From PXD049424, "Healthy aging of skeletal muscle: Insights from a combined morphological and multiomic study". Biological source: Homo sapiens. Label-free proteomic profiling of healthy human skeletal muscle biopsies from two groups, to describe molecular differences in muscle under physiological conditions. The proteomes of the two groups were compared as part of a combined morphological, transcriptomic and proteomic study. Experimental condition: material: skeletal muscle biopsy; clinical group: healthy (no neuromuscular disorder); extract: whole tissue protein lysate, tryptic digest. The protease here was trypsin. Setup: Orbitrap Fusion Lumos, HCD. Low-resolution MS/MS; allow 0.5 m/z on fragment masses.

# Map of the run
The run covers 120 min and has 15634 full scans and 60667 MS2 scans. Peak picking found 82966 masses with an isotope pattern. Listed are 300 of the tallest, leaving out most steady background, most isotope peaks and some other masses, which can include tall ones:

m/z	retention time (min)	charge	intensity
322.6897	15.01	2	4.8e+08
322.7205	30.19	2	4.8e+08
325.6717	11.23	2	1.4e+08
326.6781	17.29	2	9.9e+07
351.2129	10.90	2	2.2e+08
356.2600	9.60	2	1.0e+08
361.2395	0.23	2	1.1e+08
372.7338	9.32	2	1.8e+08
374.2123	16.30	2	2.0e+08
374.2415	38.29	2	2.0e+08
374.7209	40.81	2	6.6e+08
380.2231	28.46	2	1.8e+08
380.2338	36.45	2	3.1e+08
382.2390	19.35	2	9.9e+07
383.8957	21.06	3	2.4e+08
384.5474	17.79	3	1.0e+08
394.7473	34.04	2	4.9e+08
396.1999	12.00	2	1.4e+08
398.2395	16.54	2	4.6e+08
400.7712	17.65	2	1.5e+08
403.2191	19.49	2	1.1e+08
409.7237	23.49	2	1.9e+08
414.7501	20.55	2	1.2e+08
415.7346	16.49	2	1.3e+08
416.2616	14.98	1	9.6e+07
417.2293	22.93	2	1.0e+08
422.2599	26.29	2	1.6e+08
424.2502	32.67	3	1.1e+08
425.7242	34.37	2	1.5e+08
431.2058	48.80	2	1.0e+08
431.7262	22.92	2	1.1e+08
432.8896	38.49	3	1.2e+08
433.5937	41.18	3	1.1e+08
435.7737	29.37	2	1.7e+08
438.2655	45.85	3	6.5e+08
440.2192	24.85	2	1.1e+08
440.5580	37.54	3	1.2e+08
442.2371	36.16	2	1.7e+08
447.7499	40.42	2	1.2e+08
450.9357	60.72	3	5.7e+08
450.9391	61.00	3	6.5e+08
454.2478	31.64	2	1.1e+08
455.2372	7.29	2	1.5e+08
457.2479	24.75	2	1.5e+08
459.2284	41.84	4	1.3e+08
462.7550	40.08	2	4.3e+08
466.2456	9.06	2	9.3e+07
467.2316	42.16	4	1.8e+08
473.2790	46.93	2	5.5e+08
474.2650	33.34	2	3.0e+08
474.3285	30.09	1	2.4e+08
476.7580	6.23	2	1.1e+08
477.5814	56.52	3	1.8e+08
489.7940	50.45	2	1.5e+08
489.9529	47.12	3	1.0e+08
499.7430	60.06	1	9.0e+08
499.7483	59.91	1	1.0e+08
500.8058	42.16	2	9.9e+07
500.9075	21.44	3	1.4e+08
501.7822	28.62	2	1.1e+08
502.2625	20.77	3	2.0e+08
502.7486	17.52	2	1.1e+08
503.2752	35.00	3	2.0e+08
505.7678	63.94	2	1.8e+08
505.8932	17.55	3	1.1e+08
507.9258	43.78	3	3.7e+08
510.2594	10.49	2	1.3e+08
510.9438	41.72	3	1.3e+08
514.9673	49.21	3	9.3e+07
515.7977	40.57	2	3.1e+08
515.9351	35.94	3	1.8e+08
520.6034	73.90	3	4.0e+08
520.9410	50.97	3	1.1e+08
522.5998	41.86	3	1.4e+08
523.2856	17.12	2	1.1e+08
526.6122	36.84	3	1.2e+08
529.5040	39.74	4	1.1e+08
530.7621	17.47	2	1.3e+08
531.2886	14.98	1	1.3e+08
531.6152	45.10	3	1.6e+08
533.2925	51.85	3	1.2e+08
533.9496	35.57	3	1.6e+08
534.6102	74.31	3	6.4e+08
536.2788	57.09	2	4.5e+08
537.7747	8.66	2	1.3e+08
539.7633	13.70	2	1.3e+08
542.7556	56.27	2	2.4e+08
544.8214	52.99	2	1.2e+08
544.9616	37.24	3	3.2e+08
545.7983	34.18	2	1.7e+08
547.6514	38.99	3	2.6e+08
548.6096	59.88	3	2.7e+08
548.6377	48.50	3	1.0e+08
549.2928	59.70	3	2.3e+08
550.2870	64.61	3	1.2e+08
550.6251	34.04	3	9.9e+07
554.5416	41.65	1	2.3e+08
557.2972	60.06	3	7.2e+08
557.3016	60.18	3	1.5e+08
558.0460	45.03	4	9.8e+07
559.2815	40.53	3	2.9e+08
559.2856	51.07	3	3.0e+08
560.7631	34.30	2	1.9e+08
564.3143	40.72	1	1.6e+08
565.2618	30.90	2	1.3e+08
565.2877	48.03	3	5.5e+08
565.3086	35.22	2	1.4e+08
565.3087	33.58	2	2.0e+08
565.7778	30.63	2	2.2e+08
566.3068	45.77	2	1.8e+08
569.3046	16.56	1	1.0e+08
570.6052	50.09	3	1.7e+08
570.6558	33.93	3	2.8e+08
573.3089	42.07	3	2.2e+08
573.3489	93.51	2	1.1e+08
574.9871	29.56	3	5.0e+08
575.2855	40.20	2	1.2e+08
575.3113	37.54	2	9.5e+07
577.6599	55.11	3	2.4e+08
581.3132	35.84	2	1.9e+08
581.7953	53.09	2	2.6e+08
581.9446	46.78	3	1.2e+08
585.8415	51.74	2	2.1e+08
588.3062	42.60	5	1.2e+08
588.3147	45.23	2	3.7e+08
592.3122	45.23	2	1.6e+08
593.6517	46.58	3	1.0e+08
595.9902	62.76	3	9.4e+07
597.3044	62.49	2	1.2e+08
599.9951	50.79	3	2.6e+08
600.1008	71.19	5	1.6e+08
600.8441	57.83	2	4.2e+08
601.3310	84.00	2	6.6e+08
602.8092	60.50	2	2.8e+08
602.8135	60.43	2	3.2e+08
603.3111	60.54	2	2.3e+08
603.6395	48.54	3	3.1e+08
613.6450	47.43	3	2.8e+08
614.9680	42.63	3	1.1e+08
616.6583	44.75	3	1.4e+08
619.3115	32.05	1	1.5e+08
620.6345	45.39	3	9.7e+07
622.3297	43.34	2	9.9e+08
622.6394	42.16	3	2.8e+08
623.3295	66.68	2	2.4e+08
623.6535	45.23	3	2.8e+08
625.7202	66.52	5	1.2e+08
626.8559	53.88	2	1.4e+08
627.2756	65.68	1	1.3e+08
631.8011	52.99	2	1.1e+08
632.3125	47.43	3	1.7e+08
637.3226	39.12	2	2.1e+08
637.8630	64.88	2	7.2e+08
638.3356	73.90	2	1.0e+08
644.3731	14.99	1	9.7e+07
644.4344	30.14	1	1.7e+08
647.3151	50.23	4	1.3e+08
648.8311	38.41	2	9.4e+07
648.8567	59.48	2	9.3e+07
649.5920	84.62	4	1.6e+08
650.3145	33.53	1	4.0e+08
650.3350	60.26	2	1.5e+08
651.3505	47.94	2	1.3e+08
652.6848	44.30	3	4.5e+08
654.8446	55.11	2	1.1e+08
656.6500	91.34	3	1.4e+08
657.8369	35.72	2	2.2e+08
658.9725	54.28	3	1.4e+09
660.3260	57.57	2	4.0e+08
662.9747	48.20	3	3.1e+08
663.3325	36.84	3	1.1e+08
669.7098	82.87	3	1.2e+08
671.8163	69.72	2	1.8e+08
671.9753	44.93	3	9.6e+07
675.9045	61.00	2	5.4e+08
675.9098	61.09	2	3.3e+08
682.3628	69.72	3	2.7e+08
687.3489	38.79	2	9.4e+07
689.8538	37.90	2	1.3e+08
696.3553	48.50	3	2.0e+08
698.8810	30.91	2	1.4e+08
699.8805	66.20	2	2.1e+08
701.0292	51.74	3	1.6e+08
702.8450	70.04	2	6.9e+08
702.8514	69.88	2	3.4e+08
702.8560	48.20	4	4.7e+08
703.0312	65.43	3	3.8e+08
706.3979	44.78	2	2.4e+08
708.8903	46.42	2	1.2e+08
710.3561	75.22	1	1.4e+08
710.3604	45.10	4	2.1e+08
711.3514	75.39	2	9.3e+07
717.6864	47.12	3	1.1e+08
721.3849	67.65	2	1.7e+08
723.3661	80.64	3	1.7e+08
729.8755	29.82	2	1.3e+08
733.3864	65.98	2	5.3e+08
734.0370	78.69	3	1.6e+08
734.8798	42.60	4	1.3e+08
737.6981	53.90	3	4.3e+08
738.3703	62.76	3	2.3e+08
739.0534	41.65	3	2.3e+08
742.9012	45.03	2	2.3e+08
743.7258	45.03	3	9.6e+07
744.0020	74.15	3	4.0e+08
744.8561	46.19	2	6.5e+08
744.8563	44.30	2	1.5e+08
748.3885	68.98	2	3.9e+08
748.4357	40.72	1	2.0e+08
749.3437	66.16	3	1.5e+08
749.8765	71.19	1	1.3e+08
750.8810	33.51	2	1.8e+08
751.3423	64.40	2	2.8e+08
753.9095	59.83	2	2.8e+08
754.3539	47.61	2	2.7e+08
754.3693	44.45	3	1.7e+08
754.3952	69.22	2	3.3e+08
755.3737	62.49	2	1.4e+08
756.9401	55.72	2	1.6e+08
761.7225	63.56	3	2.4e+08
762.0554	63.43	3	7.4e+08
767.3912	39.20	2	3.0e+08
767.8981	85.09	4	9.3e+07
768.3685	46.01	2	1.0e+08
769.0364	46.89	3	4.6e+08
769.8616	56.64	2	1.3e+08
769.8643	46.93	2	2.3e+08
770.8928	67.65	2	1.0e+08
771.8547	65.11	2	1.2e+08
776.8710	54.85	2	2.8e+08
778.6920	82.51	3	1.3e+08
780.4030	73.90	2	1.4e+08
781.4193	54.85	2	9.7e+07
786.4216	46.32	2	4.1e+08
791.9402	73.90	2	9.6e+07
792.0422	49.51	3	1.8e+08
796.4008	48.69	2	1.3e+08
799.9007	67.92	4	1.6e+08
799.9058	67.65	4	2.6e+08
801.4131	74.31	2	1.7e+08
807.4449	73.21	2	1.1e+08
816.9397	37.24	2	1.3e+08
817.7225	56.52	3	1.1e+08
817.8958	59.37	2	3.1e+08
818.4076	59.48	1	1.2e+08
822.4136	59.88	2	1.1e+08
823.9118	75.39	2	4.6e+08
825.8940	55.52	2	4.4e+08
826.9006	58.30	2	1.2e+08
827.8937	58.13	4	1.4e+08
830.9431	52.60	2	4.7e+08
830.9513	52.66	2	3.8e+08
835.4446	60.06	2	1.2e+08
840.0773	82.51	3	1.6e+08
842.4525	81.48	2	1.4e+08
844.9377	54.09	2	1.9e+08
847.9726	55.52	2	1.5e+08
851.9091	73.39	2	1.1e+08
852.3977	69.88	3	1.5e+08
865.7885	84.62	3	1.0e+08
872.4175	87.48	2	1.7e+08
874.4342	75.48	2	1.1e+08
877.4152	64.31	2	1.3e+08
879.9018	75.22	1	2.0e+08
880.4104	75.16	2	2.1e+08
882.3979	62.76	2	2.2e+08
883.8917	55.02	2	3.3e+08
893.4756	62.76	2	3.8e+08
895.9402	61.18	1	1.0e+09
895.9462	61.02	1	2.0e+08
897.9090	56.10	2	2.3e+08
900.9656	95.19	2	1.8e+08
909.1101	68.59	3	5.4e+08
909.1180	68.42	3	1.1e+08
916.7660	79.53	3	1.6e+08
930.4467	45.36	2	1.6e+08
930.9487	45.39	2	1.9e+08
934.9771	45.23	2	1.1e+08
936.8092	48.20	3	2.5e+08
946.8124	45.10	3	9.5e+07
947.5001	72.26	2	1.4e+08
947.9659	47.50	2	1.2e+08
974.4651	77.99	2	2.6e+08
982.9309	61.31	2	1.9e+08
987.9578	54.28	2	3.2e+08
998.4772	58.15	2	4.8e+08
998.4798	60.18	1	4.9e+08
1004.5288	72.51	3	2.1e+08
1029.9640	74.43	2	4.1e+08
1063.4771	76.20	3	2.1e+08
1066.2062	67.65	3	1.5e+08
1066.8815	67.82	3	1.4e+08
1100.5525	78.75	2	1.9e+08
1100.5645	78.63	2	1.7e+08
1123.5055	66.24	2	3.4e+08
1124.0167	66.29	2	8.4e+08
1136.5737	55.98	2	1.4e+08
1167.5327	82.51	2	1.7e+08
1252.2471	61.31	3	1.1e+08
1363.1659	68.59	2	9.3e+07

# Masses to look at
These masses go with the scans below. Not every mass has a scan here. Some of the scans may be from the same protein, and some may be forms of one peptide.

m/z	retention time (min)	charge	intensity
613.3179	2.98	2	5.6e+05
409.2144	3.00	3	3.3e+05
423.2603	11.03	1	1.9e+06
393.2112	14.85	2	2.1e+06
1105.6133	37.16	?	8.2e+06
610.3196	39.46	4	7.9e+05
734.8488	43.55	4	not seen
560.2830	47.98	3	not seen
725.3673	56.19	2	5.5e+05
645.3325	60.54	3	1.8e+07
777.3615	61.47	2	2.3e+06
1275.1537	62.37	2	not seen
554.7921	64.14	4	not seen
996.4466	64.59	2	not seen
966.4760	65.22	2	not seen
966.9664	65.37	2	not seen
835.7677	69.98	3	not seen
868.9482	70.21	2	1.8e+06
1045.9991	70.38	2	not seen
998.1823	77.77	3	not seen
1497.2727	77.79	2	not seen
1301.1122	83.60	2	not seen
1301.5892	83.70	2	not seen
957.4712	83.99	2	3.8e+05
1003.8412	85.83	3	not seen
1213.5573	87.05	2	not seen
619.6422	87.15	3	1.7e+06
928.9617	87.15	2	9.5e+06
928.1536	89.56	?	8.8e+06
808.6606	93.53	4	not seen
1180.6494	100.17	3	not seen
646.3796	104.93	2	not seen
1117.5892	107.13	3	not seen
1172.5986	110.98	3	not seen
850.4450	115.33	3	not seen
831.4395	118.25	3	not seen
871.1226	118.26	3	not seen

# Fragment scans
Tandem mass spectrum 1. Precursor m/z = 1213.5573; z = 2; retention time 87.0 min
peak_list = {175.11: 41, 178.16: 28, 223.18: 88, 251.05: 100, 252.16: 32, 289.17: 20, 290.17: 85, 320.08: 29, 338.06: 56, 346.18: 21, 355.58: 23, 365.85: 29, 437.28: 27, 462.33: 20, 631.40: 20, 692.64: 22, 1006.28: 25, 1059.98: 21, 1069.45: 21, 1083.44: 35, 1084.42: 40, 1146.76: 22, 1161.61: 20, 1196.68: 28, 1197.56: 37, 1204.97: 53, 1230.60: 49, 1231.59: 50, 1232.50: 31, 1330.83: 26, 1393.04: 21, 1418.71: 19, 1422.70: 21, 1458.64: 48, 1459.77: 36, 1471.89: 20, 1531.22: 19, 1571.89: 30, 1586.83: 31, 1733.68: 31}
First choice: HLSPEEFQEVFGMSIEEFDR
Estimated confidence: 99%
From: Actin-binding LIM protein 2 (ABLIM2, Q6H8Q1)
Ions assigned:
- 251.05: b2
- 223.18: a2
- 290.17: y2
- 338.06: b3
- 1204.97: prec-18^2+
- 1230.60: y10
- 1458.64: y12
- 175.11: y1
- 1459.77: y12 isotope
- 1083.44: y9
- 1586.83: y13
- 1733.68: y14
- 320.08: b3-18
- 1196.68: b10
- 437.28: y3
- 1069.45: a9

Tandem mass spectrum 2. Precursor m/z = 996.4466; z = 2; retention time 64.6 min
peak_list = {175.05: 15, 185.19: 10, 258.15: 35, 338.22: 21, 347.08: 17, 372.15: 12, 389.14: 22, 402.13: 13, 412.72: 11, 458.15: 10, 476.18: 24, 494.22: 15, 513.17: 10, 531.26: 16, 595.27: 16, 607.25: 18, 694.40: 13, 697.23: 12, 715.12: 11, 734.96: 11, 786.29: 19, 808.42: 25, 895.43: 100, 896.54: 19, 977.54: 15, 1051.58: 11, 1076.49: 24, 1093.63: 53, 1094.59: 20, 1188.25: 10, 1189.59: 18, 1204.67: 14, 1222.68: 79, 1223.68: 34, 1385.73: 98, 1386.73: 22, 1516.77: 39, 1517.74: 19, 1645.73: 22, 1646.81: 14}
First choice: SMQEMYEVVSNVQEYR
Estimated confidence: 99%
From: Coenzyme Q-binding protein COQ10 homolog A, mitochondrial (COQ10A, Q96MF6)
Ions assigned:
- 895.43: y7
- 1385.73: y11
- 1222.68: y10
- 1093.63: y9
- 1516.77: y12
- 1223.68: y10 isotope
- 808.42: y6
- 1076.49: y9-17
- 476.18: b4
- 1645.73: y13
- 1386.73: y11 isotope
- 338.22: y2
- 1094.59: y9 isotope
- 1517.74: y12 isotope
- 896.54: y7 isotope
- 607.25: b5
- 347.08: b3
- 595.27: y4
- 977.54: y8-17
- 175.05: y1
- 1646.81: y13 isotope
- 1204.67: y10-18
- 694.40: y5
- 458.15: b4-18

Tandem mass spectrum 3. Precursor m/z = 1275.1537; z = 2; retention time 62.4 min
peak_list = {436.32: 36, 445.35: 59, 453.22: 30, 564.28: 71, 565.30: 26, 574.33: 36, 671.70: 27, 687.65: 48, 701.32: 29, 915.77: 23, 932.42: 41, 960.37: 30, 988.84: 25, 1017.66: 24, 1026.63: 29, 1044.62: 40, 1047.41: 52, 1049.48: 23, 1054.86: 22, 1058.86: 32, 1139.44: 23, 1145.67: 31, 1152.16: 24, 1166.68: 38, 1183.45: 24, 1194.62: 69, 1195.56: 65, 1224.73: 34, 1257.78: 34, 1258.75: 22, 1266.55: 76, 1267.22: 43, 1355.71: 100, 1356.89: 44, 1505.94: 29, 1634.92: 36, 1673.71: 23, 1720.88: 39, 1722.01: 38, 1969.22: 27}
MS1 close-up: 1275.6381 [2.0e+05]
First choice: NLAHQHQSMFPTLEIDIEGQLK
Estimated confidence: 90%
From: Adenylosuccinate synthetase isozyme 1 (ADSS1, Q8N142)
Ions assigned:
- 1355.71: y12
- 1266.55: prec-18^2+
- 564.28: b5
- 1194.62: b10
- 1195.56: b10 isotope
- 445.35: y4
- 1047.41: b9
- 687.65: y6
- 1356.89: y12 isotope
- 1044.62: y9
- 1720.88: y15
- 1166.68: a10
- 1722.01: y15 isotope
- 574.33: y5
- 436.32: b4
- 1634.92: b14
- 1145.67: b20^2+
- 1026.63: y9-18
- 1505.94: b13
- 701.32: b6
- 1969.22: y17-17
- 565.30: b5 isotope
- 988.84: b17^2+
- 915.77: y8

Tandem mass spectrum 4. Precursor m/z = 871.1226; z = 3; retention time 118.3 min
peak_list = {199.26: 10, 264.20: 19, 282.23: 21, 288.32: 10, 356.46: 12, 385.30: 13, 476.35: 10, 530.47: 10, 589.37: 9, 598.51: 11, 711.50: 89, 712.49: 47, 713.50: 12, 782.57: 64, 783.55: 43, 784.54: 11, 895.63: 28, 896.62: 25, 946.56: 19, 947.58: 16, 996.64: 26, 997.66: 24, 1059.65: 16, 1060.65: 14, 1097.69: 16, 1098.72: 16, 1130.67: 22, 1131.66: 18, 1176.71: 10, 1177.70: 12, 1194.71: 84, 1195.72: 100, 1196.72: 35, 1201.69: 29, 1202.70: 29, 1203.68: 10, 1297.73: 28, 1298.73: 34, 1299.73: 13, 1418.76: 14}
First choice: FGEGLLEAELAALCPTTLAPYYLR
Estimated confidence: 99%
From: Heat shock protein beta-6 (HSPB6, O14558)
Ions assigned:
- 711.50: y5
- 1194.71: y10
- 782.57: y6
- 712.49: y5 isotope
- 1201.69: b12
- 1297.73: y11
- 895.63: y7
- 996.64: y8
- 1130.67: b11
- 946.56: b9
- 1131.66: b11 isotope
- 1059.65: b10
- 1097.69: y9
- 1060.65: b10 isotope
- 356.46: y5^2+
- 1177.70: y10-17
- 530.47: b10^2+
- 476.35: a5
- 1176.71: y10-18
- 288.32: y2
- 589.37: a6

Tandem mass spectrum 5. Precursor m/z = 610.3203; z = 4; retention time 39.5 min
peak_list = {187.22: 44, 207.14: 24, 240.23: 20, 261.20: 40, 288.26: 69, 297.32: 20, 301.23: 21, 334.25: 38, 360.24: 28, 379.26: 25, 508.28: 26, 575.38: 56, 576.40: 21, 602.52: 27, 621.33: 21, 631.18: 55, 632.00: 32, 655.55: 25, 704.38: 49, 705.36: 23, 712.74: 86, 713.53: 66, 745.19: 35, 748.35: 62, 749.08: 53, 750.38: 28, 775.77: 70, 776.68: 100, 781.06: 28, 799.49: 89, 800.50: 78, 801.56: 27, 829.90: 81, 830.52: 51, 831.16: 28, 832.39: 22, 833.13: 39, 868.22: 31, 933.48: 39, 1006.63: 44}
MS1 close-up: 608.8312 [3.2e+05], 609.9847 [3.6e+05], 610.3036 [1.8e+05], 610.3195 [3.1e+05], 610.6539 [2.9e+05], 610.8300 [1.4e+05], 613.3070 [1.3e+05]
First choice: LQHELEEAKERADIAESQVNK as its M+1 isotope
Estimated confidence: 85%
Other possibilities: something else [15%]
From: Myosin-4 (MYH4, Q9Y623)
Ions assigned:
- 775.77: b13^2+ or y20^3+
- 288.26: y5^2+
- 575.38: y5
- 704.38: y6
- 261.20: y2
- 933.48: b8-17
- 750.38: b6
- 360.24: y3
- 508.28: b4
- 379.26: b3
- 705.36: y6 isotope
- 576.40: y5 isotope
- 621.33: b5

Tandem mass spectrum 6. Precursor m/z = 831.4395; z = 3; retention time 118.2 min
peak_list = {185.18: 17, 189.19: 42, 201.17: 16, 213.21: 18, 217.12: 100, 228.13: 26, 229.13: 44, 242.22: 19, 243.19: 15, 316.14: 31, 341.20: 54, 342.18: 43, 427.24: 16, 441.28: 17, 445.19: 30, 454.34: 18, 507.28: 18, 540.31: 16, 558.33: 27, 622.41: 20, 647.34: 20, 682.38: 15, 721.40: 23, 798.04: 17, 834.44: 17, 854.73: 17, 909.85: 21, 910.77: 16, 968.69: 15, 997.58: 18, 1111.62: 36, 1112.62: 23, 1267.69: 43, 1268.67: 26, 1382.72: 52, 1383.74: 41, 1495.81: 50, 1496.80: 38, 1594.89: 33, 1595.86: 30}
First choice: SEVELVQIVIDGVNYLVDCEKK
Estimated confidence: 99%
From: Creatine kinase S-type, mitochondrial (CKMT2, P17540)
Ions assigned:
- 217.12: b2
- 1382.72: y12
- 1495.81: y13 or b14
- 1267.69: y11
- 189.19: a2
- 1383.74: y12 isotope
- 1111.62: y9
- 1594.89: y14
- 316.14: b3
- 445.19: b4
- 1595.86: y14 isotope
- 558.33: b5
- 1268.67: y11 isotope
- 1112.62: y9 isotope
- 721.40: y6
- 622.41: y5
- 507.28: y4
- 997.58: y8 or b9
- 834.44: y7
- 798.04: y14^2+
- 854.73: y15^2+
- 540.31: b5-18
- 427.24: b4-18
- 682.38: b13-18^2+

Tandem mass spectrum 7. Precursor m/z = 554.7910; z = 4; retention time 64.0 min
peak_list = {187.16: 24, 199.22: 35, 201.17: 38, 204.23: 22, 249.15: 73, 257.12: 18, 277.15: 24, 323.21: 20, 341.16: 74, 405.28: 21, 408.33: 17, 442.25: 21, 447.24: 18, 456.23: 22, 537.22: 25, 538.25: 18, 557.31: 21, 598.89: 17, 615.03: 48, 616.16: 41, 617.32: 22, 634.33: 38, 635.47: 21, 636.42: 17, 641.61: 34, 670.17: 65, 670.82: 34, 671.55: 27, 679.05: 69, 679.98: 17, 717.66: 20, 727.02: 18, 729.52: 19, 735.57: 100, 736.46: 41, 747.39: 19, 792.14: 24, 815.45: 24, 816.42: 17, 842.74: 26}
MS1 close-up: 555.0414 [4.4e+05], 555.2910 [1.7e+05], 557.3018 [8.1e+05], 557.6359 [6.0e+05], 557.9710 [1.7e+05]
First choice: LYQQTLLQDGLKDMLDHGK
Estimated confidence: 99%
From: Kelch-like protein 40 (KLHL40, Q2TBA0)
Ions assigned:
- 735.57: y13^2+
- 341.16: y3
- 249.15: a2
- 679.05: y12^2+
- 615.03: y11^2+
- 634.33: b5
- 842.74: y15^2+
- 792.14: y14^2+
- 187.16: y2-17
- 815.45: y7
- 277.15: b2
- 456.23: y4
- 204.23: y2
- 405.28: b3
- 557.31: y10^2+
- 323.21: y3-18
- 747.39: b6
- 408.33: y7^2+

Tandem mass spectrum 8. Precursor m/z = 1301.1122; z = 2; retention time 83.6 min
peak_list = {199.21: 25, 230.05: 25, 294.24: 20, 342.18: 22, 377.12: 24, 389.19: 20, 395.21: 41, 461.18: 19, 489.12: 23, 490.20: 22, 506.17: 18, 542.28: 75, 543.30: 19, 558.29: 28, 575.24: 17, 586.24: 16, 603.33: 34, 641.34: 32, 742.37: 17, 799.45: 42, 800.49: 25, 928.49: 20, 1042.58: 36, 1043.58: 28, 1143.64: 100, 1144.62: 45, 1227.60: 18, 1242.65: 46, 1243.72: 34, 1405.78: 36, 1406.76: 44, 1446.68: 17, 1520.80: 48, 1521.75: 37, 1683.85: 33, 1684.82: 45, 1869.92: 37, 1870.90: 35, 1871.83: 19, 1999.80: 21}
First choice: LIDNFEGEYDYVTNEGTVFTFK
Estimated confidence: 99%
From: Prolyl endopeptidase (PREP, P48147)
Ions assigned:
- 1143.64: y10
- 542.28: y4
- 1520.80: y13
- 1242.65: y11
- 1144.62: y10 isotope
- 799.45: y7
- 395.21: y3
- 1521.75: y13 isotope
- 1869.92: y16
- 1405.78: y12
- 1042.58: y9
- 1870.90: y16 isotope
- 1243.72: y11 isotope
- 603.33: b5
- 1683.85: y14
- 641.34: y5
- 1043.58: y9 isotope
- 199.21: a2
- 800.49: y7 isotope
- 342.18: b3
- 294.24: y2
- 928.49: y8
- 543.30: y4 isotope
- 742.37: y6
- 575.24: a5
- 586.24: b5-17

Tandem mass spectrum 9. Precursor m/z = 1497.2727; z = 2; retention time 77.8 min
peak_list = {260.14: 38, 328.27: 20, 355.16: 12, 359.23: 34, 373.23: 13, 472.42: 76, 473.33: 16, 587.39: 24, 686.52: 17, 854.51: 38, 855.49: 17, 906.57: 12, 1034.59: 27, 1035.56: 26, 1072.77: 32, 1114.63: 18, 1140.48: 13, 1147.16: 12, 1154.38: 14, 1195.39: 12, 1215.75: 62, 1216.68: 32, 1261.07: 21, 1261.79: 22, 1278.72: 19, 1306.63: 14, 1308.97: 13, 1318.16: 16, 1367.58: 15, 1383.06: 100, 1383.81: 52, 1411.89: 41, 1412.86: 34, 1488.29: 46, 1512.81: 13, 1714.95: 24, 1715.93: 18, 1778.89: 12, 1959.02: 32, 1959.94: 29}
First choice: IDGSLVIRPYTPVTSDEDQ[Deamidated]GYVDLVIK
Estimated confidence: 65%
Other possibilities: something else [35%]
From: NADH-cytochrome b5 reductase 1 (CYB5R1, Q9UHQ9), if the peptide is right
Ions assigned:
- 1383.06: y25^2+
- 472.42: y4
- 1215.75: b11
- 1488.29: prec-18^2+
- 1411.89: b13
- 260.14: y2
- 854.51: b8
- 359.23: y3
- 1412.86: b13 isotope
- 1959.02: b18
- 1216.68: b11 isotope
- 1959.94: b18 isotope
- 1035.56: y9
- 587.39: y5
- 1714.95: b16
- 1261.79: b23^2+ or y11-18
- 1114.63: b10
- 1715.93: b16 isotope
- 686.52: y6
- 855.49: b8 isotope
- 1318.16: b24^2+
- 473.33: y4 isotope
- 373.23: b4
- 1512.81: b14
- 355.16: b4-18
- 906.57: y8
- 1778.89: y16

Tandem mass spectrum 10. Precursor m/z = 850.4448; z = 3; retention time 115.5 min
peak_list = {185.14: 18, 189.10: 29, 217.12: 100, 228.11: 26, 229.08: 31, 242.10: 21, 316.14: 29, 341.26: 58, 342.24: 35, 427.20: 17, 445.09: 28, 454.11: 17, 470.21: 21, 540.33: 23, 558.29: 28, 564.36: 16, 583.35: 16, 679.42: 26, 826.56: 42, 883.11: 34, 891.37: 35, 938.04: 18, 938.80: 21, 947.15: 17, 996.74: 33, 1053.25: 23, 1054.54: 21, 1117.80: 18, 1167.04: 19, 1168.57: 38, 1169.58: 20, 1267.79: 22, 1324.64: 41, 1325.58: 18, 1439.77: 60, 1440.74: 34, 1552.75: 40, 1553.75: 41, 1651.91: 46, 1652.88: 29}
Against scan 6, the neutral mass is about 57.02 Da heavier. Shared peaks include scan 6's b2, b3, b4 and b5. Moved by the same mass: that scan's y4 to 564.36, y5 to 679.42, y7 to 891.37, y9 to 1168.57, y11 to 1324.64.
First choice: SEVELVQIVIDGVNYLVDC[Carbamidomethyl]EKK
Estimated confidence: 99%
From: Creatine kinase S-type, mitochondrial (CKMT2, P17540)
Ions assigned:
- 217.12: b2
- 1439.77: y12
- 1651.91: y14
- 826.56: y14^2+
- 1553.75: y13 isotope
- 1324.64: y11
- 1552.75: y13
- 1168.57: y9
- 891.37: y7
- 1440.74: y12 isotope
- 883.11: y15^2+
- 996.74: y17^2+
- 316.14: b3
- 1652.88: y14 isotope
- 189.10: a2
- 445.09: b4
- 558.29: b5
- 679.42: y5
- 1053.25: y18^2+
- 540.33: b5-18
- 1267.79: y10
- 1054.54: y8
- 1169.58: y9 isotope
- 1167.04: y20^2+
- 1325.58: y11 isotope
- 1117.80: y19^2+
- 938.04: y16-18^2+
- 427.20: b4-18
- 947.15: y16^2+
- 564.36: y4

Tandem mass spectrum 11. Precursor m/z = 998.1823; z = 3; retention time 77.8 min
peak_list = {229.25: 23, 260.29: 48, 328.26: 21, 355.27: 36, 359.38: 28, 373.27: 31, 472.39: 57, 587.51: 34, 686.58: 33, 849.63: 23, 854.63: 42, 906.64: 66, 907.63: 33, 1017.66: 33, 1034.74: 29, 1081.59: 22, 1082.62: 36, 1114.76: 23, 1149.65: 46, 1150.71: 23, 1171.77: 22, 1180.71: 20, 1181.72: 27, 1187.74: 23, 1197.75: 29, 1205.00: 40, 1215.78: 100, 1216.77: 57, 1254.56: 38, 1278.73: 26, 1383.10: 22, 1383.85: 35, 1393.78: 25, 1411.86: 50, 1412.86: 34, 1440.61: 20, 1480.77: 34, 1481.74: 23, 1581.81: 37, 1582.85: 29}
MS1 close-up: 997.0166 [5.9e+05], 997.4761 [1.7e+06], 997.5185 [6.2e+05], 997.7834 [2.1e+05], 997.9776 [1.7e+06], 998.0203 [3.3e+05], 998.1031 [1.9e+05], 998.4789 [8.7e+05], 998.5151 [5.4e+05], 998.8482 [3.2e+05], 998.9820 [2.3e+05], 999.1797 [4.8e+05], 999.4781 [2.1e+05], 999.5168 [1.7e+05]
First choice: IDGSLVIRPYTPVTSDEDQGYVDLVIK
Estimated confidence: 90%
From: NADH-cytochrome b5 reductase 1 (CYB5R1, Q9UHQ9)
Ions assigned:
- 1215.78: b11
- 906.64: y8
- 1216.77: b11 isotope
- 472.39: y4
- 1411.86: b13
- 260.29: y2
- 1149.65: y10
- 854.63: b8
- 1205.00: y21^2+
- 1254.56: y22^2+
- 1581.81: y14
- 355.27: b4-18
- 1480.77: y13
- 587.51: y5
- 1412.86: b13 isotope
- 907.63: y8 isotope
- 1017.66: y9-17
- 686.58: y6
- 373.27: b4
- 1197.75: b11-18
- 1582.85: y14 isotope
- 1034.74: y9
- 359.38: y3
- 1278.73: y11
- 1393.78: y12
- 229.25: b2
- 1150.71: y10 isotope
- 1187.74: a11
- 1114.76: b10
- 1481.74: y13 isotope
- 849.63: y7
- 1383.10: y25^2+
- 1440.61: y26^2+

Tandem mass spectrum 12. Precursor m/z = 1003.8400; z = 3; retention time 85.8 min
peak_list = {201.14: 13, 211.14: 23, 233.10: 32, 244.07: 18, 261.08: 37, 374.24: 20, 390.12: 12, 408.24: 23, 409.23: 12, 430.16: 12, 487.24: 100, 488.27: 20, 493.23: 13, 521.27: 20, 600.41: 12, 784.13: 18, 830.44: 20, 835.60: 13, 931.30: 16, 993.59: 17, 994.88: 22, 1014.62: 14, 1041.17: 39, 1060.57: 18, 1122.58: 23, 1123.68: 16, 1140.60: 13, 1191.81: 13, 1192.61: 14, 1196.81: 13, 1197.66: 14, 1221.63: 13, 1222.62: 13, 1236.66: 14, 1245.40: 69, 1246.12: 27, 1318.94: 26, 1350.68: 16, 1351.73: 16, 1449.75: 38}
First choice: IPYFPANQEMLQKVEVEYETLPGWK
Estimated confidence: 99%
From: Adenylosuccinate synthetase isozyme 1 (ADSS1, Q8N142)
Ions assigned:
- 487.24: y4
- 1245.40: y21^2+
- 1449.75: y12
- 261.08: b4^2+
- 1318.94: y22^2+
- 211.14: b2
- 1122.58: y9
- 830.44: y7
- 521.27: b4
- 374.24: b3
- 488.27: y4 isotope
- 1060.57: b9
- 244.07: y4^2+
- 993.59: y8
- 1351.73: y11 isotope
- 1123.68: y9 isotope
- 1350.68: y11
- 1221.63: y10
- 1196.81: y20^2+ or b20-18^2+
- 390.12: y3
- 600.41: y5

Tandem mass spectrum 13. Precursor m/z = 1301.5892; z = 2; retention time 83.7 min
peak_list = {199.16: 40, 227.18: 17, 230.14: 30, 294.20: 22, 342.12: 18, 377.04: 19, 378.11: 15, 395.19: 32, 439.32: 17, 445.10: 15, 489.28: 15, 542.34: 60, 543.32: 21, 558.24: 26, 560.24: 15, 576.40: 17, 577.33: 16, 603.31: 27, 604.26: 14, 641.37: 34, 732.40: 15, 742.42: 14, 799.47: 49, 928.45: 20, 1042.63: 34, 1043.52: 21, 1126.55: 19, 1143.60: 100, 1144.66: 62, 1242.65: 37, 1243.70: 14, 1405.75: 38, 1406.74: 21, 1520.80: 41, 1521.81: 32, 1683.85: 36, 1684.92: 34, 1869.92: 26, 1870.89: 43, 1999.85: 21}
Against scan 8, the neutral mass is about 0.95 Da heavier. The peaks in common include that scan's b5, y2, y3, y4, y5, y6, y7 and y8.
First choice: LIDNFEGEYDYVTN[Deamidated]EGTVFTFK
Estimated confidence: 50%
Other possibilities: LIDNFEGEYDYVTNEGTVFTFK as its M+1 isotope [10%]; something else [40%]
Either deamidation, or the instrument picked a heavier isotope.
From: Prolyl endopeptidase (PREP, P48147), if the peptide is right
Ions assigned, taking the likeliest candidate:
- 542.34: y4
- 799.47: y7
- 1870.89: y16
- 199.16: a2
- 641.37: y5
- 395.19: y3
- 603.31: b5
- 294.20: y2
- 543.32: y4 isotope
- 1999.85: y17
- 1043.52: y9
- 1406.74: y12
- 928.45: y8
- 1126.55: y10-18
- 342.12: b3
- 439.32: b4-17
- 227.18: b2
- 732.40: b6
- 742.42: y6
- 604.26: b5 isotope

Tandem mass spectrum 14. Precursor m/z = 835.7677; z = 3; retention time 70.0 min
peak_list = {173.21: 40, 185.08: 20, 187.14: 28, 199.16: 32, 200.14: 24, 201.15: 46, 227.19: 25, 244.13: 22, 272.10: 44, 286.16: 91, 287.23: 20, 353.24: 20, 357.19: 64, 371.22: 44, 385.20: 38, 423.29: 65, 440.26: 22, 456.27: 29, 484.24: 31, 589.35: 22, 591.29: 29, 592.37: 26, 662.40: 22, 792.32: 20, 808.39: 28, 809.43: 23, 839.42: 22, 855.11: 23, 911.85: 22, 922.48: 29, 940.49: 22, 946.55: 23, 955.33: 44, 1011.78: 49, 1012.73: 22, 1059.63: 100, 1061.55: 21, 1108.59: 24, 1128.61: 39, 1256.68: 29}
First choice: IGDVVLSID[Dehydrated]GINAQGMTHLEAQNK
Estimated confidence: 35%
Other possibilities: something else [65%]
From: PDZ and LIM domain protein 5 (PDLIM5, Q96HC4), if the peptide is right
Ions assigned:
- 286.16: b3
- 357.19: a4
- 1011.78: y19^2+
- 371.22: y3-18
- 955.33: y18^2+
- 1128.61: y10
- 385.20: b4
- 484.24: b5
- 1256.68: y11
- 922.48: y8-18
- 456.27: a5
- 855.11: y16^2+
- 940.49: y8
- 589.35: y5
- 839.42: y7
- 244.13: y2-17
- 911.85: y17^2+

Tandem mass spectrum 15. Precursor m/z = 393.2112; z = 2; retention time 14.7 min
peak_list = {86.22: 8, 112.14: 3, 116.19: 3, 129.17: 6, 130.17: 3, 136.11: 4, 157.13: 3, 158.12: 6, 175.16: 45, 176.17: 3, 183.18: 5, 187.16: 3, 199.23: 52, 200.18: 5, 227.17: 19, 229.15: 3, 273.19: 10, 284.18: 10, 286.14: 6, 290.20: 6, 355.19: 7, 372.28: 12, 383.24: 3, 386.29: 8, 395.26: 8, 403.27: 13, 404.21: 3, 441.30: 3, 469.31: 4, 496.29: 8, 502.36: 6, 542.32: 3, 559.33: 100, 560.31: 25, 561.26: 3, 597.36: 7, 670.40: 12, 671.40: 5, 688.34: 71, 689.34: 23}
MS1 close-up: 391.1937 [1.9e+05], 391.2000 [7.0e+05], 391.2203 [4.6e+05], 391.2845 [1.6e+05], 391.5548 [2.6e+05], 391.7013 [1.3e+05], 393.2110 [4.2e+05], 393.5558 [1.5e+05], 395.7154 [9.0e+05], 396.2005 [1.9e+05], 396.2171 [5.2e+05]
First choice: PEGVIDR
Estimated confidence: 99%
From: Sarcoplasmic/endoplasmic reticulum calcium ATPase 1 (ATP2A1, O14983) (or a close relative)
Ions assigned:
- 559.33: y5
- 688.34: y6
- 199.23: a2
- 175.16: y1
- 560.31: y5 isotope
- 689.34: y6 isotope
- 227.17: b2
- 403.27: y3
- 670.40: y6-18
- 284.18: b3
- 273.19: y2-17
- 386.29: y3-17
- 86.22: imm. L/I
- 496.29: b5
- 355.19: a4
- 158.12: y1-17
- 502.36: y4
- 290.20: y2
- 542.32: y5-17
- 383.24: b4
- 157.13: y1-18
- 404.21: y3 isotope

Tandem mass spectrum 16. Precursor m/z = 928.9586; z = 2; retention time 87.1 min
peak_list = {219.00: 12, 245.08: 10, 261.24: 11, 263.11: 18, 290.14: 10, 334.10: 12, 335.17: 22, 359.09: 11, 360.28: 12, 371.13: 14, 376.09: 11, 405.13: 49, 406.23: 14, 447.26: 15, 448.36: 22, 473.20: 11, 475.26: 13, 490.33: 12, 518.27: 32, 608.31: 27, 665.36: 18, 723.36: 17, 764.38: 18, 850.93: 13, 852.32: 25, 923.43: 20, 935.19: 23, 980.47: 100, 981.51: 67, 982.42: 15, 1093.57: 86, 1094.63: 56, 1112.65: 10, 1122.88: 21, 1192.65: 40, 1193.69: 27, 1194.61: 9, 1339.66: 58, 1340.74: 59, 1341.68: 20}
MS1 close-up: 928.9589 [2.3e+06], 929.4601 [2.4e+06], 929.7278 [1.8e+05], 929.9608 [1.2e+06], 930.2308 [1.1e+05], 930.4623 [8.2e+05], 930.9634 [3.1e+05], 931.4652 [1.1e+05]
First choice: AAFDIFVLGAEDGCISTK
Estimated confidence: 99%
From: Troponin C, slow skeletal and cardiac muscles (TNNC1, P63316)
Ions assigned:
- 980.47: y10
- 1093.57: y11
- 981.51: y10 isotope
- 1340.74: y13 isotope
- 1339.66: y13
- 1094.63: y11 isotope
- 405.13: b4
- 1192.65: y12
- 518.27: b5
- 608.31: y6
- 1193.69: y12 isotope
- 852.32: y8
- 335.17: y3
- 448.36: y4
- 923.43: y9
- 665.36: b6
- 764.38: b7
- 723.36: y7
- 406.23: b4 isotope
- 490.33: a5
- 290.14: b3

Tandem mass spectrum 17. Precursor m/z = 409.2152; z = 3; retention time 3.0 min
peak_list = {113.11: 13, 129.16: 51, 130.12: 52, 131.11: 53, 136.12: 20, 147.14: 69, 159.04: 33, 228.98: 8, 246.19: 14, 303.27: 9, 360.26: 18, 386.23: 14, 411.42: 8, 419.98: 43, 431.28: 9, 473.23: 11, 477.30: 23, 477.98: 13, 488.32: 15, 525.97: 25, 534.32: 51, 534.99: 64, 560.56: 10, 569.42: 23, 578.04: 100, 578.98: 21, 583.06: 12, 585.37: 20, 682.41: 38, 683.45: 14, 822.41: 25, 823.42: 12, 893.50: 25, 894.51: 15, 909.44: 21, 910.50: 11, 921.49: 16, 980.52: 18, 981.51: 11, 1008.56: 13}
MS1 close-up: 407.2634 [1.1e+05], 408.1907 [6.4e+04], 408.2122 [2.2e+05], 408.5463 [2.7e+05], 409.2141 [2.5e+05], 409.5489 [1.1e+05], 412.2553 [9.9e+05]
First choice: ASNDRPPGAGGVK
Estimated confidence: 99%
From: Adenylosuccinate synthetase isozyme 1 (ADSS1, Q8N142)
Ions assigned:
- 578.04: y12^2+
- 147.14: y1
- 131.11: a2
- 130.12: y1-17
- 534.32: y11^2+
- 129.16: y1-18
- 419.98: y9^2+
- 682.41: y8
- 159.04: b2
- 477.30: y10^2+
- 585.37: y7
- 980.52: b11
- 360.26: y4
- 488.32: y6
- 246.19: y2
- 683.45: y8 isotope
- 981.51: b11 isotope
- 303.27: y3
- 431.28: y5

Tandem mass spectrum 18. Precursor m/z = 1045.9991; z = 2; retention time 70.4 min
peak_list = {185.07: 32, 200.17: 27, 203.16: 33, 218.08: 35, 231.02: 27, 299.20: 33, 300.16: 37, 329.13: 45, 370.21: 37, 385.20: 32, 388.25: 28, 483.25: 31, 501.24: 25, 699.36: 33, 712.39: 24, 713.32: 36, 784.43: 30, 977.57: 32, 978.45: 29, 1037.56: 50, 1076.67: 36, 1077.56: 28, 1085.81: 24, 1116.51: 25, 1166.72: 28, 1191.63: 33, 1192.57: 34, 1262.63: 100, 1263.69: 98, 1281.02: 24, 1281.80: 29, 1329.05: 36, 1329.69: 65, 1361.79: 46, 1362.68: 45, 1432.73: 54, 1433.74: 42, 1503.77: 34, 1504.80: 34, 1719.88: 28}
First choice: GTGGVDTAAVADVYDISNID[Dehydrated]R
Estimated confidence: 75%
Other possibilities: GTGGVDTAAVADVYDIS[Dehydrated]NIDR [5%]; something else [20%]
Too few site-determining ions to place the modification firmly.
From: Creatine kinase S-type, mitochondrial (CKMT2, P17540), if the peptide is right
Ions assigned, taking the likeliest candidate:
- 1262.63: y11
- 1263.69: y11 isotope
- 1432.73: y13
- 1361.79: y12
- 1362.68: y12 isotope
- 1433.74: y13 isotope
- 1076.67: y9
- 1503.77: y14
- 1504.80: y14 isotope
- 1191.63: y10
- 699.36: y6
- 385.20: y3
- 977.57: y8
- 1077.56: y9 isotope
- 1719.88: y16
- 712.39: b9-18

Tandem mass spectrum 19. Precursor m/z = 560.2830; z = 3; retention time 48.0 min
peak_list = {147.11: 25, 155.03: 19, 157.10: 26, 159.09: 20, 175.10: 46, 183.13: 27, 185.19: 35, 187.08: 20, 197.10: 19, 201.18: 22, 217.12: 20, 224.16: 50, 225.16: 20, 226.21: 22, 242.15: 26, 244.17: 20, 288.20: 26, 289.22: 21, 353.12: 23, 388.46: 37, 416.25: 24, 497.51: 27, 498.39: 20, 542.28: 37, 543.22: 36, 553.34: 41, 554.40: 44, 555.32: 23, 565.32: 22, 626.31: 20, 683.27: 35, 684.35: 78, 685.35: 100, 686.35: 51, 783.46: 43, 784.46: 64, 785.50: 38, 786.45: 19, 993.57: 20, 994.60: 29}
First choice: APGVMDN[Deamidated]PLVMHQLR
Estimated confidence: 75%
Other possibilities: APGVMDNPLVMHQLR as its M+1 isotope [5%]; something else [20%]
Either deamidation, or the instrument picked a heavier isotope.
From: Myosin-6 (MYH6, P13533), if the peptide is right
Ions assigned, taking the likeliest candidate:
- 684.35: y5
- 175.10: y1
- 554.40: prec-18^3+
- 783.46: y6
- 553.34: y4
- 497.51: y8^2+
- 157.10: y1-18
- 288.20: y2
- 416.25: y3
- 226.21: b3
- 993.57: y8

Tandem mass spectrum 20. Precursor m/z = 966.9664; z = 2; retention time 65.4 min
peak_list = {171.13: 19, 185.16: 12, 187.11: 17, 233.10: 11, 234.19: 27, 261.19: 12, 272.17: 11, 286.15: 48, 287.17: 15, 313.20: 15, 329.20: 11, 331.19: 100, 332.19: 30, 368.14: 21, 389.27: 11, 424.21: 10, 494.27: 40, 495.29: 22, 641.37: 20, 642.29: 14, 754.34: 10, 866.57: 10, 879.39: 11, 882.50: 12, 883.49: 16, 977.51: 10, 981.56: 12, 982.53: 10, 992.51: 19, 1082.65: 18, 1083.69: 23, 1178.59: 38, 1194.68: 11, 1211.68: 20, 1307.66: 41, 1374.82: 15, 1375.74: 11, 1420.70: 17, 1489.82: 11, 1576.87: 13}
First choice: GIDASDYQTVQ[Deamidated]IFYPSK
Estimated confidence: 70%
Other possibilities: GIDASDYQ[Deamidated]TVQIFYPSK [25%]
Too few site-determining ions to place the modification firmly.
From: Prolyl endopeptidase (PREP, P48147)
Ions assigned, taking the likeliest candidate:
- 331.19: y3
- 286.15: b3
- 494.27: y4
- 234.19: y2
- 1083.69: y9
- 641.37: y5
- 1211.68: y10
- 171.13: b2
- 883.49: y7
- 313.20: y3-18
- 1374.82: y11
- 1576.87: y13
- 329.20: a4
- 1489.82: y12
- 1194.68: y10-17
- 1375.74: y11 isotope
- 754.34: y6
- 982.53: y8

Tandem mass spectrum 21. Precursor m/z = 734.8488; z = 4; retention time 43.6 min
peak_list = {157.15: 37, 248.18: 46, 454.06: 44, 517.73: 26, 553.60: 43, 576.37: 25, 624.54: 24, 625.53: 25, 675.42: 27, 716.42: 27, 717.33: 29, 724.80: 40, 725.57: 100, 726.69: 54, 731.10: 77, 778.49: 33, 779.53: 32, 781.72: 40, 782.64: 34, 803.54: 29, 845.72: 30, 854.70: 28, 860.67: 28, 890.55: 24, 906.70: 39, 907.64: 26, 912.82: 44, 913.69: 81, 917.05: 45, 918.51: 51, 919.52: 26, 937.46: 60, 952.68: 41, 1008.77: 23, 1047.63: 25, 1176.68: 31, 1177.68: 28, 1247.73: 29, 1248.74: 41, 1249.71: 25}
First choice: ALQEAHQQTLDDLQM[Oxidation]EEDKVNTLTK with a sodium ion in place of a proton (+21.982 Da); the site is not settled
Estimated confidence: 90%
From: Myosin-4 (MYH4, Q9Y623)
Ions assigned:
- 918.51: y8
- 248.18: y2
- 454.06: b8^2+
- 157.15: a2
- 778.49: b7
- 1176.68: y10
- 717.33: y12-18^2+
- 803.54: y7
- 1177.68: y10 isotope
- 675.42: y6
- 919.52: y8 isotope
- 1047.63: y9
- 576.37: y5

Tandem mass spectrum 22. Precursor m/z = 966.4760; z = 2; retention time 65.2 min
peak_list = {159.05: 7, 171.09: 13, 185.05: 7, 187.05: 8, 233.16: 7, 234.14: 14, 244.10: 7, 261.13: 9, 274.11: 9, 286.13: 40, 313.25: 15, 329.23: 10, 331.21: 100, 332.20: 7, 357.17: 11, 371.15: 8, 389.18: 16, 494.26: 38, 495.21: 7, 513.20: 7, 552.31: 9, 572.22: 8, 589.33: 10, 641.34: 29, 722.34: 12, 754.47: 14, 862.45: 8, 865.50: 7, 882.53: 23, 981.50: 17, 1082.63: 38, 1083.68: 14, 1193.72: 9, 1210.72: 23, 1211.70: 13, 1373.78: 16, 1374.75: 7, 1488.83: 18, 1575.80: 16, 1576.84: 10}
First choice: GIDASDYQTVQIFYPSK
Estimated confidence: 99%
From: Prolyl endopeptidase (PREP, P48147)
Ions assigned:
- 331.21: y3
- 286.13: b3
- 1082.63: y9
- 494.26: y4
- 641.34: y5
- 1210.72: y10
- 882.53: y7
- 1488.83: y12
- 981.50: y8
- 1373.78: y11
- 1575.80: y13
- 313.25: y3-18
- 234.14: y2
- 1083.68: y9 isotope
- 754.47: y6
- 1211.70: y10 isotope
- 171.09: b2
- 722.34: b7
- 357.17: b4
- 1576.84: y13 isotope
- 329.23: a4
- 1193.72: y10-17
- 495.21: y4 isotope
- 865.50: y7-17
- 1374.75: y11 isotope

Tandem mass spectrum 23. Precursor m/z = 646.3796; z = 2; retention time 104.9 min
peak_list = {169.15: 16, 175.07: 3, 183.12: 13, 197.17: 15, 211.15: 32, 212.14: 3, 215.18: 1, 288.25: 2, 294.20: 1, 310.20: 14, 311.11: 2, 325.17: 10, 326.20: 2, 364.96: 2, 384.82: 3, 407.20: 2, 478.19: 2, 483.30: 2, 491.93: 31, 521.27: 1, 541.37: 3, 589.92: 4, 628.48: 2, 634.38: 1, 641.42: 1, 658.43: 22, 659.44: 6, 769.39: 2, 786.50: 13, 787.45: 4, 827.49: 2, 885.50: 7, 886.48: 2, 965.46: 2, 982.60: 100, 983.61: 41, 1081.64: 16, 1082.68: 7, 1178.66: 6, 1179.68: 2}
First choice: IPVPVQPSWLR
Estimated confidence: 99%
From: Heat shock protein beta-6 (HSPB6, O14558)
Ions assigned:
- 982.60: y8
- 983.61: y8 isotope
- 211.15: b2
- 491.93: y8^2+
- 658.43: y5
- 1081.64: y9
- 310.20: b3
- 183.12: a2
- 786.50: y6
- 885.50: y7
- 1082.68: y9 isotope
- 1178.66: y10
- 659.44: y5 isotope
- 787.45: y6 isotope
- 589.92: y10^2+
- 384.82: y6-18^2+
- 541.37: y9^2+
- 175.07: y1
- 886.48: y7 isotope
- 1179.68: y10 isotope
- 288.25: y2
- 634.38: b6

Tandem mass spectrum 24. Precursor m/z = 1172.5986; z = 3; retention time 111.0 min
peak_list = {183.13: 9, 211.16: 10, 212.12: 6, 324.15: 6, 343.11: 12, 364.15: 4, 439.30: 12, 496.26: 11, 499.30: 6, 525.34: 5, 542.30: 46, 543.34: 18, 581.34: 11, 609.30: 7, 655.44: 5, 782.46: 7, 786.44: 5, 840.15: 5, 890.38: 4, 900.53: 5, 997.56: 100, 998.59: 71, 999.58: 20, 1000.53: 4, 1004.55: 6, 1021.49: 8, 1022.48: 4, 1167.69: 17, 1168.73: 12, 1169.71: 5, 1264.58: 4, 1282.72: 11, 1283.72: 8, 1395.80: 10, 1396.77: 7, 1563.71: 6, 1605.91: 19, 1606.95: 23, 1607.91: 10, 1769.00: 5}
First choice: YEASTNELINEELGIAYPIIDGIPNMIPQAAR
Estimated confidence: 90%
From: Protein preY, mitochondrial (PYURF, Q96I23)
Ions assigned:
- 997.56: y9
- 998.59: y9 isotope
- 542.30: y5
- 1606.95: y15 isotope
- 1605.91: y15
- 543.34: y5 isotope
- 1167.69: y11
- 1168.73: y11 isotope
- 1282.72: y12
- 1395.80: y13
- 1021.49: b9
- 1283.72: y12 isotope
- 782.46: b14^2+
- 1396.77: y13 isotope
- 499.30: y9^2+
- 1563.71: b14
- 786.44: y7
- 525.34: y5-17
- 900.53: y8
- 655.44: y6
- 1769.00: y16
- 890.38: b8-18
- 1022.48: b9 isotope
- 1264.58: b11
- 364.15: b3

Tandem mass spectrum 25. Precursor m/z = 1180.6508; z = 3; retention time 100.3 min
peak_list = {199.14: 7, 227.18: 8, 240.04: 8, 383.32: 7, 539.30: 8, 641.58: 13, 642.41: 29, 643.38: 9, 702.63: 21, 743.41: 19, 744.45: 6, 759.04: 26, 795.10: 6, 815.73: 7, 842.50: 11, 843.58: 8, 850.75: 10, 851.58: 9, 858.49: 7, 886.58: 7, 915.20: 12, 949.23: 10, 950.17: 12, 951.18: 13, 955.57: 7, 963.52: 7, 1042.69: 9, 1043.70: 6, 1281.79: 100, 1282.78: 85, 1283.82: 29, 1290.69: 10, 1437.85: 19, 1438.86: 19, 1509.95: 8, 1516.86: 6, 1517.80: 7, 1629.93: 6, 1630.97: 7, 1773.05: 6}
First choice: LLLADENGHVGGLNLLAAGAMAGVPAASLVTPADVIK as its M+1 isotope
Estimated confidence: 75%
Other possibilities: LLLADEN[Deamidated]GHVGGLNLLAAGAMAGVPAASLVTPADVIK [10%]; something else [15%]
From: Electrogenic aspartate/glutamate antiporter SLC25A12, mitochondrial (SLC25A12, O75746)
Ions assigned, taking the likeliest candidate:
- 1281.79: y13
- 1282.78: y13 isotope
- 642.41: y6
- 759.04: b15^2+
- 702.63: b14^2+
- 1437.85: y15
- 1438.86: y15 isotope
- 743.41: y7
- 641.58: y13^2+
- 915.20: b19^2+
- 842.50: y8
- 643.38: y6 isotope
- 1042.69: y10
- 227.18: b2
- 383.32: a4
- 886.58: b18^2+
- 815.73: b16^2+
- 1517.80: b15 isotope
- 199.14: a2
- 1630.97: b16 isotope
- 963.52: b9
- 744.45: y7 isotope
- 1043.70: y10 isotope
- 1629.93: b16
- 1516.86: b15

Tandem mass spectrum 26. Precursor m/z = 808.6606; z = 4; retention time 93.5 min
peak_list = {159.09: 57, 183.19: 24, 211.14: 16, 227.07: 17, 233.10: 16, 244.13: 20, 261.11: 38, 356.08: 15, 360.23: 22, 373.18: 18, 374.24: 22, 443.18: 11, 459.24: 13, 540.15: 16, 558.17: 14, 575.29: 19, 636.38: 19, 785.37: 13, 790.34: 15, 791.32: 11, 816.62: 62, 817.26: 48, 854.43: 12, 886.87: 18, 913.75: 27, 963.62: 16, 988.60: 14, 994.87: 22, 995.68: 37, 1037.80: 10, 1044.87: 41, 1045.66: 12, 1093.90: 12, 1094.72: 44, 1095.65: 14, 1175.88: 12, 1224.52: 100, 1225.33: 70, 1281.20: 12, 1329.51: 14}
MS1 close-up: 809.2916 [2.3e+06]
First choice: WGESDPLPYVVYGHTVLSHMDLVYVIGGK
Estimated confidence: 99%
From: Kelch-like protein 40 (KLHL40, Q2TBA0)
Ions assigned:
- 1224.52: y22^2+
- 816.62: y15^2+
- 159.09: imm. W
- 1044.87: y19^2+
- 261.11: y3
- 913.75: y17^2+
- 374.24: y4
- 994.87: y18^2+
- 244.13: b2
- 636.38: y6
- 575.29: b5
- 886.87: y24^3+
- 373.18: b3
- 963.62: y9
- 1329.51: y24^2+
- 785.37: b7
- 854.43: a8 or y23^3+
- 1175.88: y21^2+
- 443.18: b4-17

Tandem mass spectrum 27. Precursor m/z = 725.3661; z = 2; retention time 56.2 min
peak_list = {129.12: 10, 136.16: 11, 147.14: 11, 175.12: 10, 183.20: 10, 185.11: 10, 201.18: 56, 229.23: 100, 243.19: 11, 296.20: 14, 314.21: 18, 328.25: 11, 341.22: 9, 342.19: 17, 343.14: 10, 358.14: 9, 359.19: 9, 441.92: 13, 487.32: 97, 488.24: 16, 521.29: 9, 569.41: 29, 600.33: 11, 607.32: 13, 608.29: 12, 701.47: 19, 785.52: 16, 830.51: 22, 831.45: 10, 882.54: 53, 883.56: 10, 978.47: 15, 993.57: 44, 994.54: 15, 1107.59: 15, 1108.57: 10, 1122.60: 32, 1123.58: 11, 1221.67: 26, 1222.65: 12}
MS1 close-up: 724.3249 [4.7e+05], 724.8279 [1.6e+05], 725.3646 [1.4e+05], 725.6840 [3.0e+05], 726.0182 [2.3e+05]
Compared with scan 12, the neutral mass is about 1559.78 Da lighter. Recurring here: that scan's y4, y5, y7, y8, y9 and y10.
First choice: VEVEYETLPGWK
Estimated confidence: 99%
From: Adenylosuccinate synthetase isozyme 1 (ADSS1, Q8N142)
Ions assigned:
- 229.23: b2
- 487.32: y4
- 201.18: a2
- 993.57: y8
- 1122.60: y9
- 1221.67: y10
- 830.51: y7
- 701.47: y6
- 488.24: y4 isotope
- 994.54: y8 isotope
- 1222.65: y10 isotope
- 136.16: imm. Y
- 600.33: y5
- 147.14: y1
- 328.25: b3
- 1123.58: y9 isotope
- 831.45: y7 isotope
- 129.12: y1-18

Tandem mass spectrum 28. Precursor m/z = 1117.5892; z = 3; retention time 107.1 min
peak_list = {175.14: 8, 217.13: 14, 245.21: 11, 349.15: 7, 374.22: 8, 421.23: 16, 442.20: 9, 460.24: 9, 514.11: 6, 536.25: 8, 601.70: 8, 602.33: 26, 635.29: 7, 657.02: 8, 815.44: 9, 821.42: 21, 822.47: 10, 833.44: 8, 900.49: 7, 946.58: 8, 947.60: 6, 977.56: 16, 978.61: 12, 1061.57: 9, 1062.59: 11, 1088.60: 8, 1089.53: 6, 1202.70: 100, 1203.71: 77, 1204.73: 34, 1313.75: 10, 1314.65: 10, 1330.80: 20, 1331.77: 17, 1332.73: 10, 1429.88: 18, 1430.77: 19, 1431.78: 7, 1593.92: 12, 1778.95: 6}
First choice: MLSQPYLLDPSITLGQYVQPQ[Deamidated]GVSVVDFVR
Estimated confidence: 75%
Other possibilities: MLSQPYLLDPSITLGQYVQPQGVSVVDFVR as its M+1 isotope [10%]; MLSQPYLLDPSITLGQYVQ[Deamidated]PQGVSVVDFVR [5%]
From: Elongation factor Ts, mitochondrial (TSFM, P43897)
Ions assigned, taking the likeliest candidate:
- 1202.70: y22^2+
- 1203.71: y11
- 1204.73: y11 isotope
- 602.33: y11^2+
- 821.42: y7
- 1330.80: a12
- 1430.77: y13
- 1331.77: y12
- 421.23: y3
- 977.56: y9
- 217.13: a2
- 1593.92: y14
- 978.61: y9 isotope
- 245.21: b2
- 1332.73: y12 isotope
- 1313.75: y12-18
- 822.47: y7 isotope
- 815.44: b7-18 or b15^2+
- 1061.57: b9
- 460.24: b4
- 442.20: b4-18
- 833.44: b7
- 946.58: b8
- 175.14: y1
- 536.25: y4
- 635.29: y5
- 1778.95: y16

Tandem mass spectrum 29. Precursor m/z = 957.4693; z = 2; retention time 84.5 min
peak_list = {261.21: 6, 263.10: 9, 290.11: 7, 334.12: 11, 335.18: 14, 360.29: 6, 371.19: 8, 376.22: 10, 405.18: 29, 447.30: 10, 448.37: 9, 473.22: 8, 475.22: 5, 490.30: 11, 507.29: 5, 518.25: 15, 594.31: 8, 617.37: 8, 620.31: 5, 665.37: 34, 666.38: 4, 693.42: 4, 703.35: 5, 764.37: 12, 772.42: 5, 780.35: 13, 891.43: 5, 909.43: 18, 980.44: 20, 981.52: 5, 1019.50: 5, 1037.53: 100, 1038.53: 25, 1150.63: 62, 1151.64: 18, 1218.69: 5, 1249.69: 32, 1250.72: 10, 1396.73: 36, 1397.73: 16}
Against scan 16, this peptide measures about 57.02 Da heavier. The peaks in common include scan 16's b3, b4, b5, b7 and y3. Moved by the same mass: scan 16's y7 to 780.35, y8 to 909.43, y9 to 980.44, y10 to 1037.53, y11 to 1150.63.
First choice: AAFDIFVLGAEDGC[Carbamidomethyl]ISTK
Estimated confidence: 99%
From: Troponin C, slow skeletal and cardiac muscles (TNNC1, P63316)
Ions assigned:
- 1037.53: y10
- 1150.63: y11
- 1396.73: y13
- 665.37: y6 or b6
- 1249.69: y12
- 405.18: b4
- 1038.53: y10 isotope
- 980.44: y9
- 909.43: y8
- 1151.64: y11 isotope
- 1397.73: y13 isotope
- 518.25: b5
- 335.18: y3
- 780.35: y7
- 764.37: b7
- 490.30: a5
- 1250.72: y12 isotope
- 290.11: b3
- 981.52: y9 isotope
- 1019.50: y10-18
- 891.43: y8-18

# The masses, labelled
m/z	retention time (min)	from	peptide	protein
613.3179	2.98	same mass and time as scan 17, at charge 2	ASNDRPPGAGGVK	ADSS1
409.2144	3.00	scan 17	ASNDRPPGAGGVK	ADSS1
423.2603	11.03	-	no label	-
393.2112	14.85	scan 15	PEGVIDR	ATP2A1 (or a close relative)
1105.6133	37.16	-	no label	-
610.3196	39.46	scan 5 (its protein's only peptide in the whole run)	LQHELEEAKERADIAESQVNK as its M+1 isotope	MYH4 (rests on one peptide)
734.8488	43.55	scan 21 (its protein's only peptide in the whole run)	ALQEAHQQTLDDLQM[Oxidation]EEDKVNTLTK, carrying a sodium ion in place of a proton (+21.982 Da) at an undetermined site	MYH4 (rests on one peptide)
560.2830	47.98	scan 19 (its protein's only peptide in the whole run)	APGVMDN[Deamidated]PLVMHQLR (uncertain)	MYH6, if the peptide is right (rests on one peptide)
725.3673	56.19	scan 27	VEVEYETLPGWK	ADSS1
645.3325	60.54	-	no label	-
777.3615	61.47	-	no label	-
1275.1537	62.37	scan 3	NLAHQHQSMFPTLEIDIEGQLK	ADSS1
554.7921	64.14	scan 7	LYQQTLLQDGLKDMLDHGK	KLHL40
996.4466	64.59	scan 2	SMQEMYEVVSNVQEYR	COQ10A
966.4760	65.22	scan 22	GIDASDYQTVQIFYPSK	PREP
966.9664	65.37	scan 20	GIDASDYQTVQ[Deamidated]IFYPSK (site uncertain)	PREP
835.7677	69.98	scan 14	IGDVVLSID[Dehydrated]GINAQGMTHLEAQNK (only a guess)	PDLIM5, if the peptide is right
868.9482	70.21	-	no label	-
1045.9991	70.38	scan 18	GTGGVDTAAVADVYDISNID[Dehydrated]R (uncertain)	CKMT2, if the peptide is right
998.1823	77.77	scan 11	IDGSLVIRPYTPVTSDEDQGYVDLVIK	CYB5R1
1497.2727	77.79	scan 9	IDGSLVIRPYTPVTSDEDQ[Deamidated]GYVDLVIK (uncertain)	CYB5R1, if the peptide is right
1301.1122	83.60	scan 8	LIDNFEGEYDYVTNEGTVFTFK	PREP
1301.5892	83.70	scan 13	LIDNFEGEYDYVTN[Deamidated]EGTVFTFK (uncertain)	PREP, if the peptide is right
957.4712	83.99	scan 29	AAFDIFVLGAEDGC[Carbamidomethyl]ISTK	TNNC1
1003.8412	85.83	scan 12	IPYFPANQEMLQKVEVEYETLPGWK	ADSS1
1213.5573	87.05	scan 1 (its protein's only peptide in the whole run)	HLSPEEFQEVFGMSIEEFDR	ABLIM2 (rests on one peptide)
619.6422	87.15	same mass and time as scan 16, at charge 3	AAFDIFVLGAEDGCISTK	TNNC1
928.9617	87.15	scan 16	AAFDIFVLGAEDGCISTK	TNNC1
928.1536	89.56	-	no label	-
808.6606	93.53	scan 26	WGESDPLPYVVYGHTVLSHMDLVYVIGGK	KLHL40
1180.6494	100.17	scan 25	LLLADENGHVGGLNLLAAGAMAGVPAASLVTPADVIK as its M+1 isotope (modification uncertain)	SLC25A12
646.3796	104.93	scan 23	IPVPVQPSWLR	HSPB6
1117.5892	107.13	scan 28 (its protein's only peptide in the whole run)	MLSQPYLLDPSITLGQYVQPQ[Deamidated]GVSVVDFVR (modification uncertain)	TSFM (rests on one peptide)
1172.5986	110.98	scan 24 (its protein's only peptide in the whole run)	YEASTNELINEELGIAYPIIDGIPNMIPQAAR	PYURF (rests on one peptide)
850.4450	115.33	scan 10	SEVELVQIVIDGVNYLVDC[Carbamidomethyl]EKK	CKMT2
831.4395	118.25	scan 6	SEVELVQIVIDGVNYLVDCEKK	CKMT2
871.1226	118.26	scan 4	FGEGLLEAELAALCPTTLAPYYLR	HSPB6

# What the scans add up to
- Scans 3, 12, 17 and 27: 4 peptides of Adenylosuccinate synthetase isozyme 1 (ADSS1, Q8N142). These scans cover residues 6-18, 198-219 and 386-410 of its 457 residues.
- Scans 4 and 23: 2 peptides of Heat shock protein beta-6 (HSPB6, O14558). These scans cover residues 3-13 and 33-56 of its 160 residues.
- Scans 5 and 21: 2 peptides of Myosin-4 (MYH4, Q9Y623). These scans cover residues 1002-1026 and 1903-1923 of its 1939 residues.
- Scans 7 and 26: 2 peptides of Kelch-like protein 40 (KLHL40, Q2TBA0). These scans cover residues 13-31 and 442-470 of its 621 residues.
- Scans 8, 20 and 22: 2 peptides of Prolyl endopeptidase (PREP, P48147). These scans cover residues 282-303 and 429-445 of its 710 residues. Scan 13 may belong here too.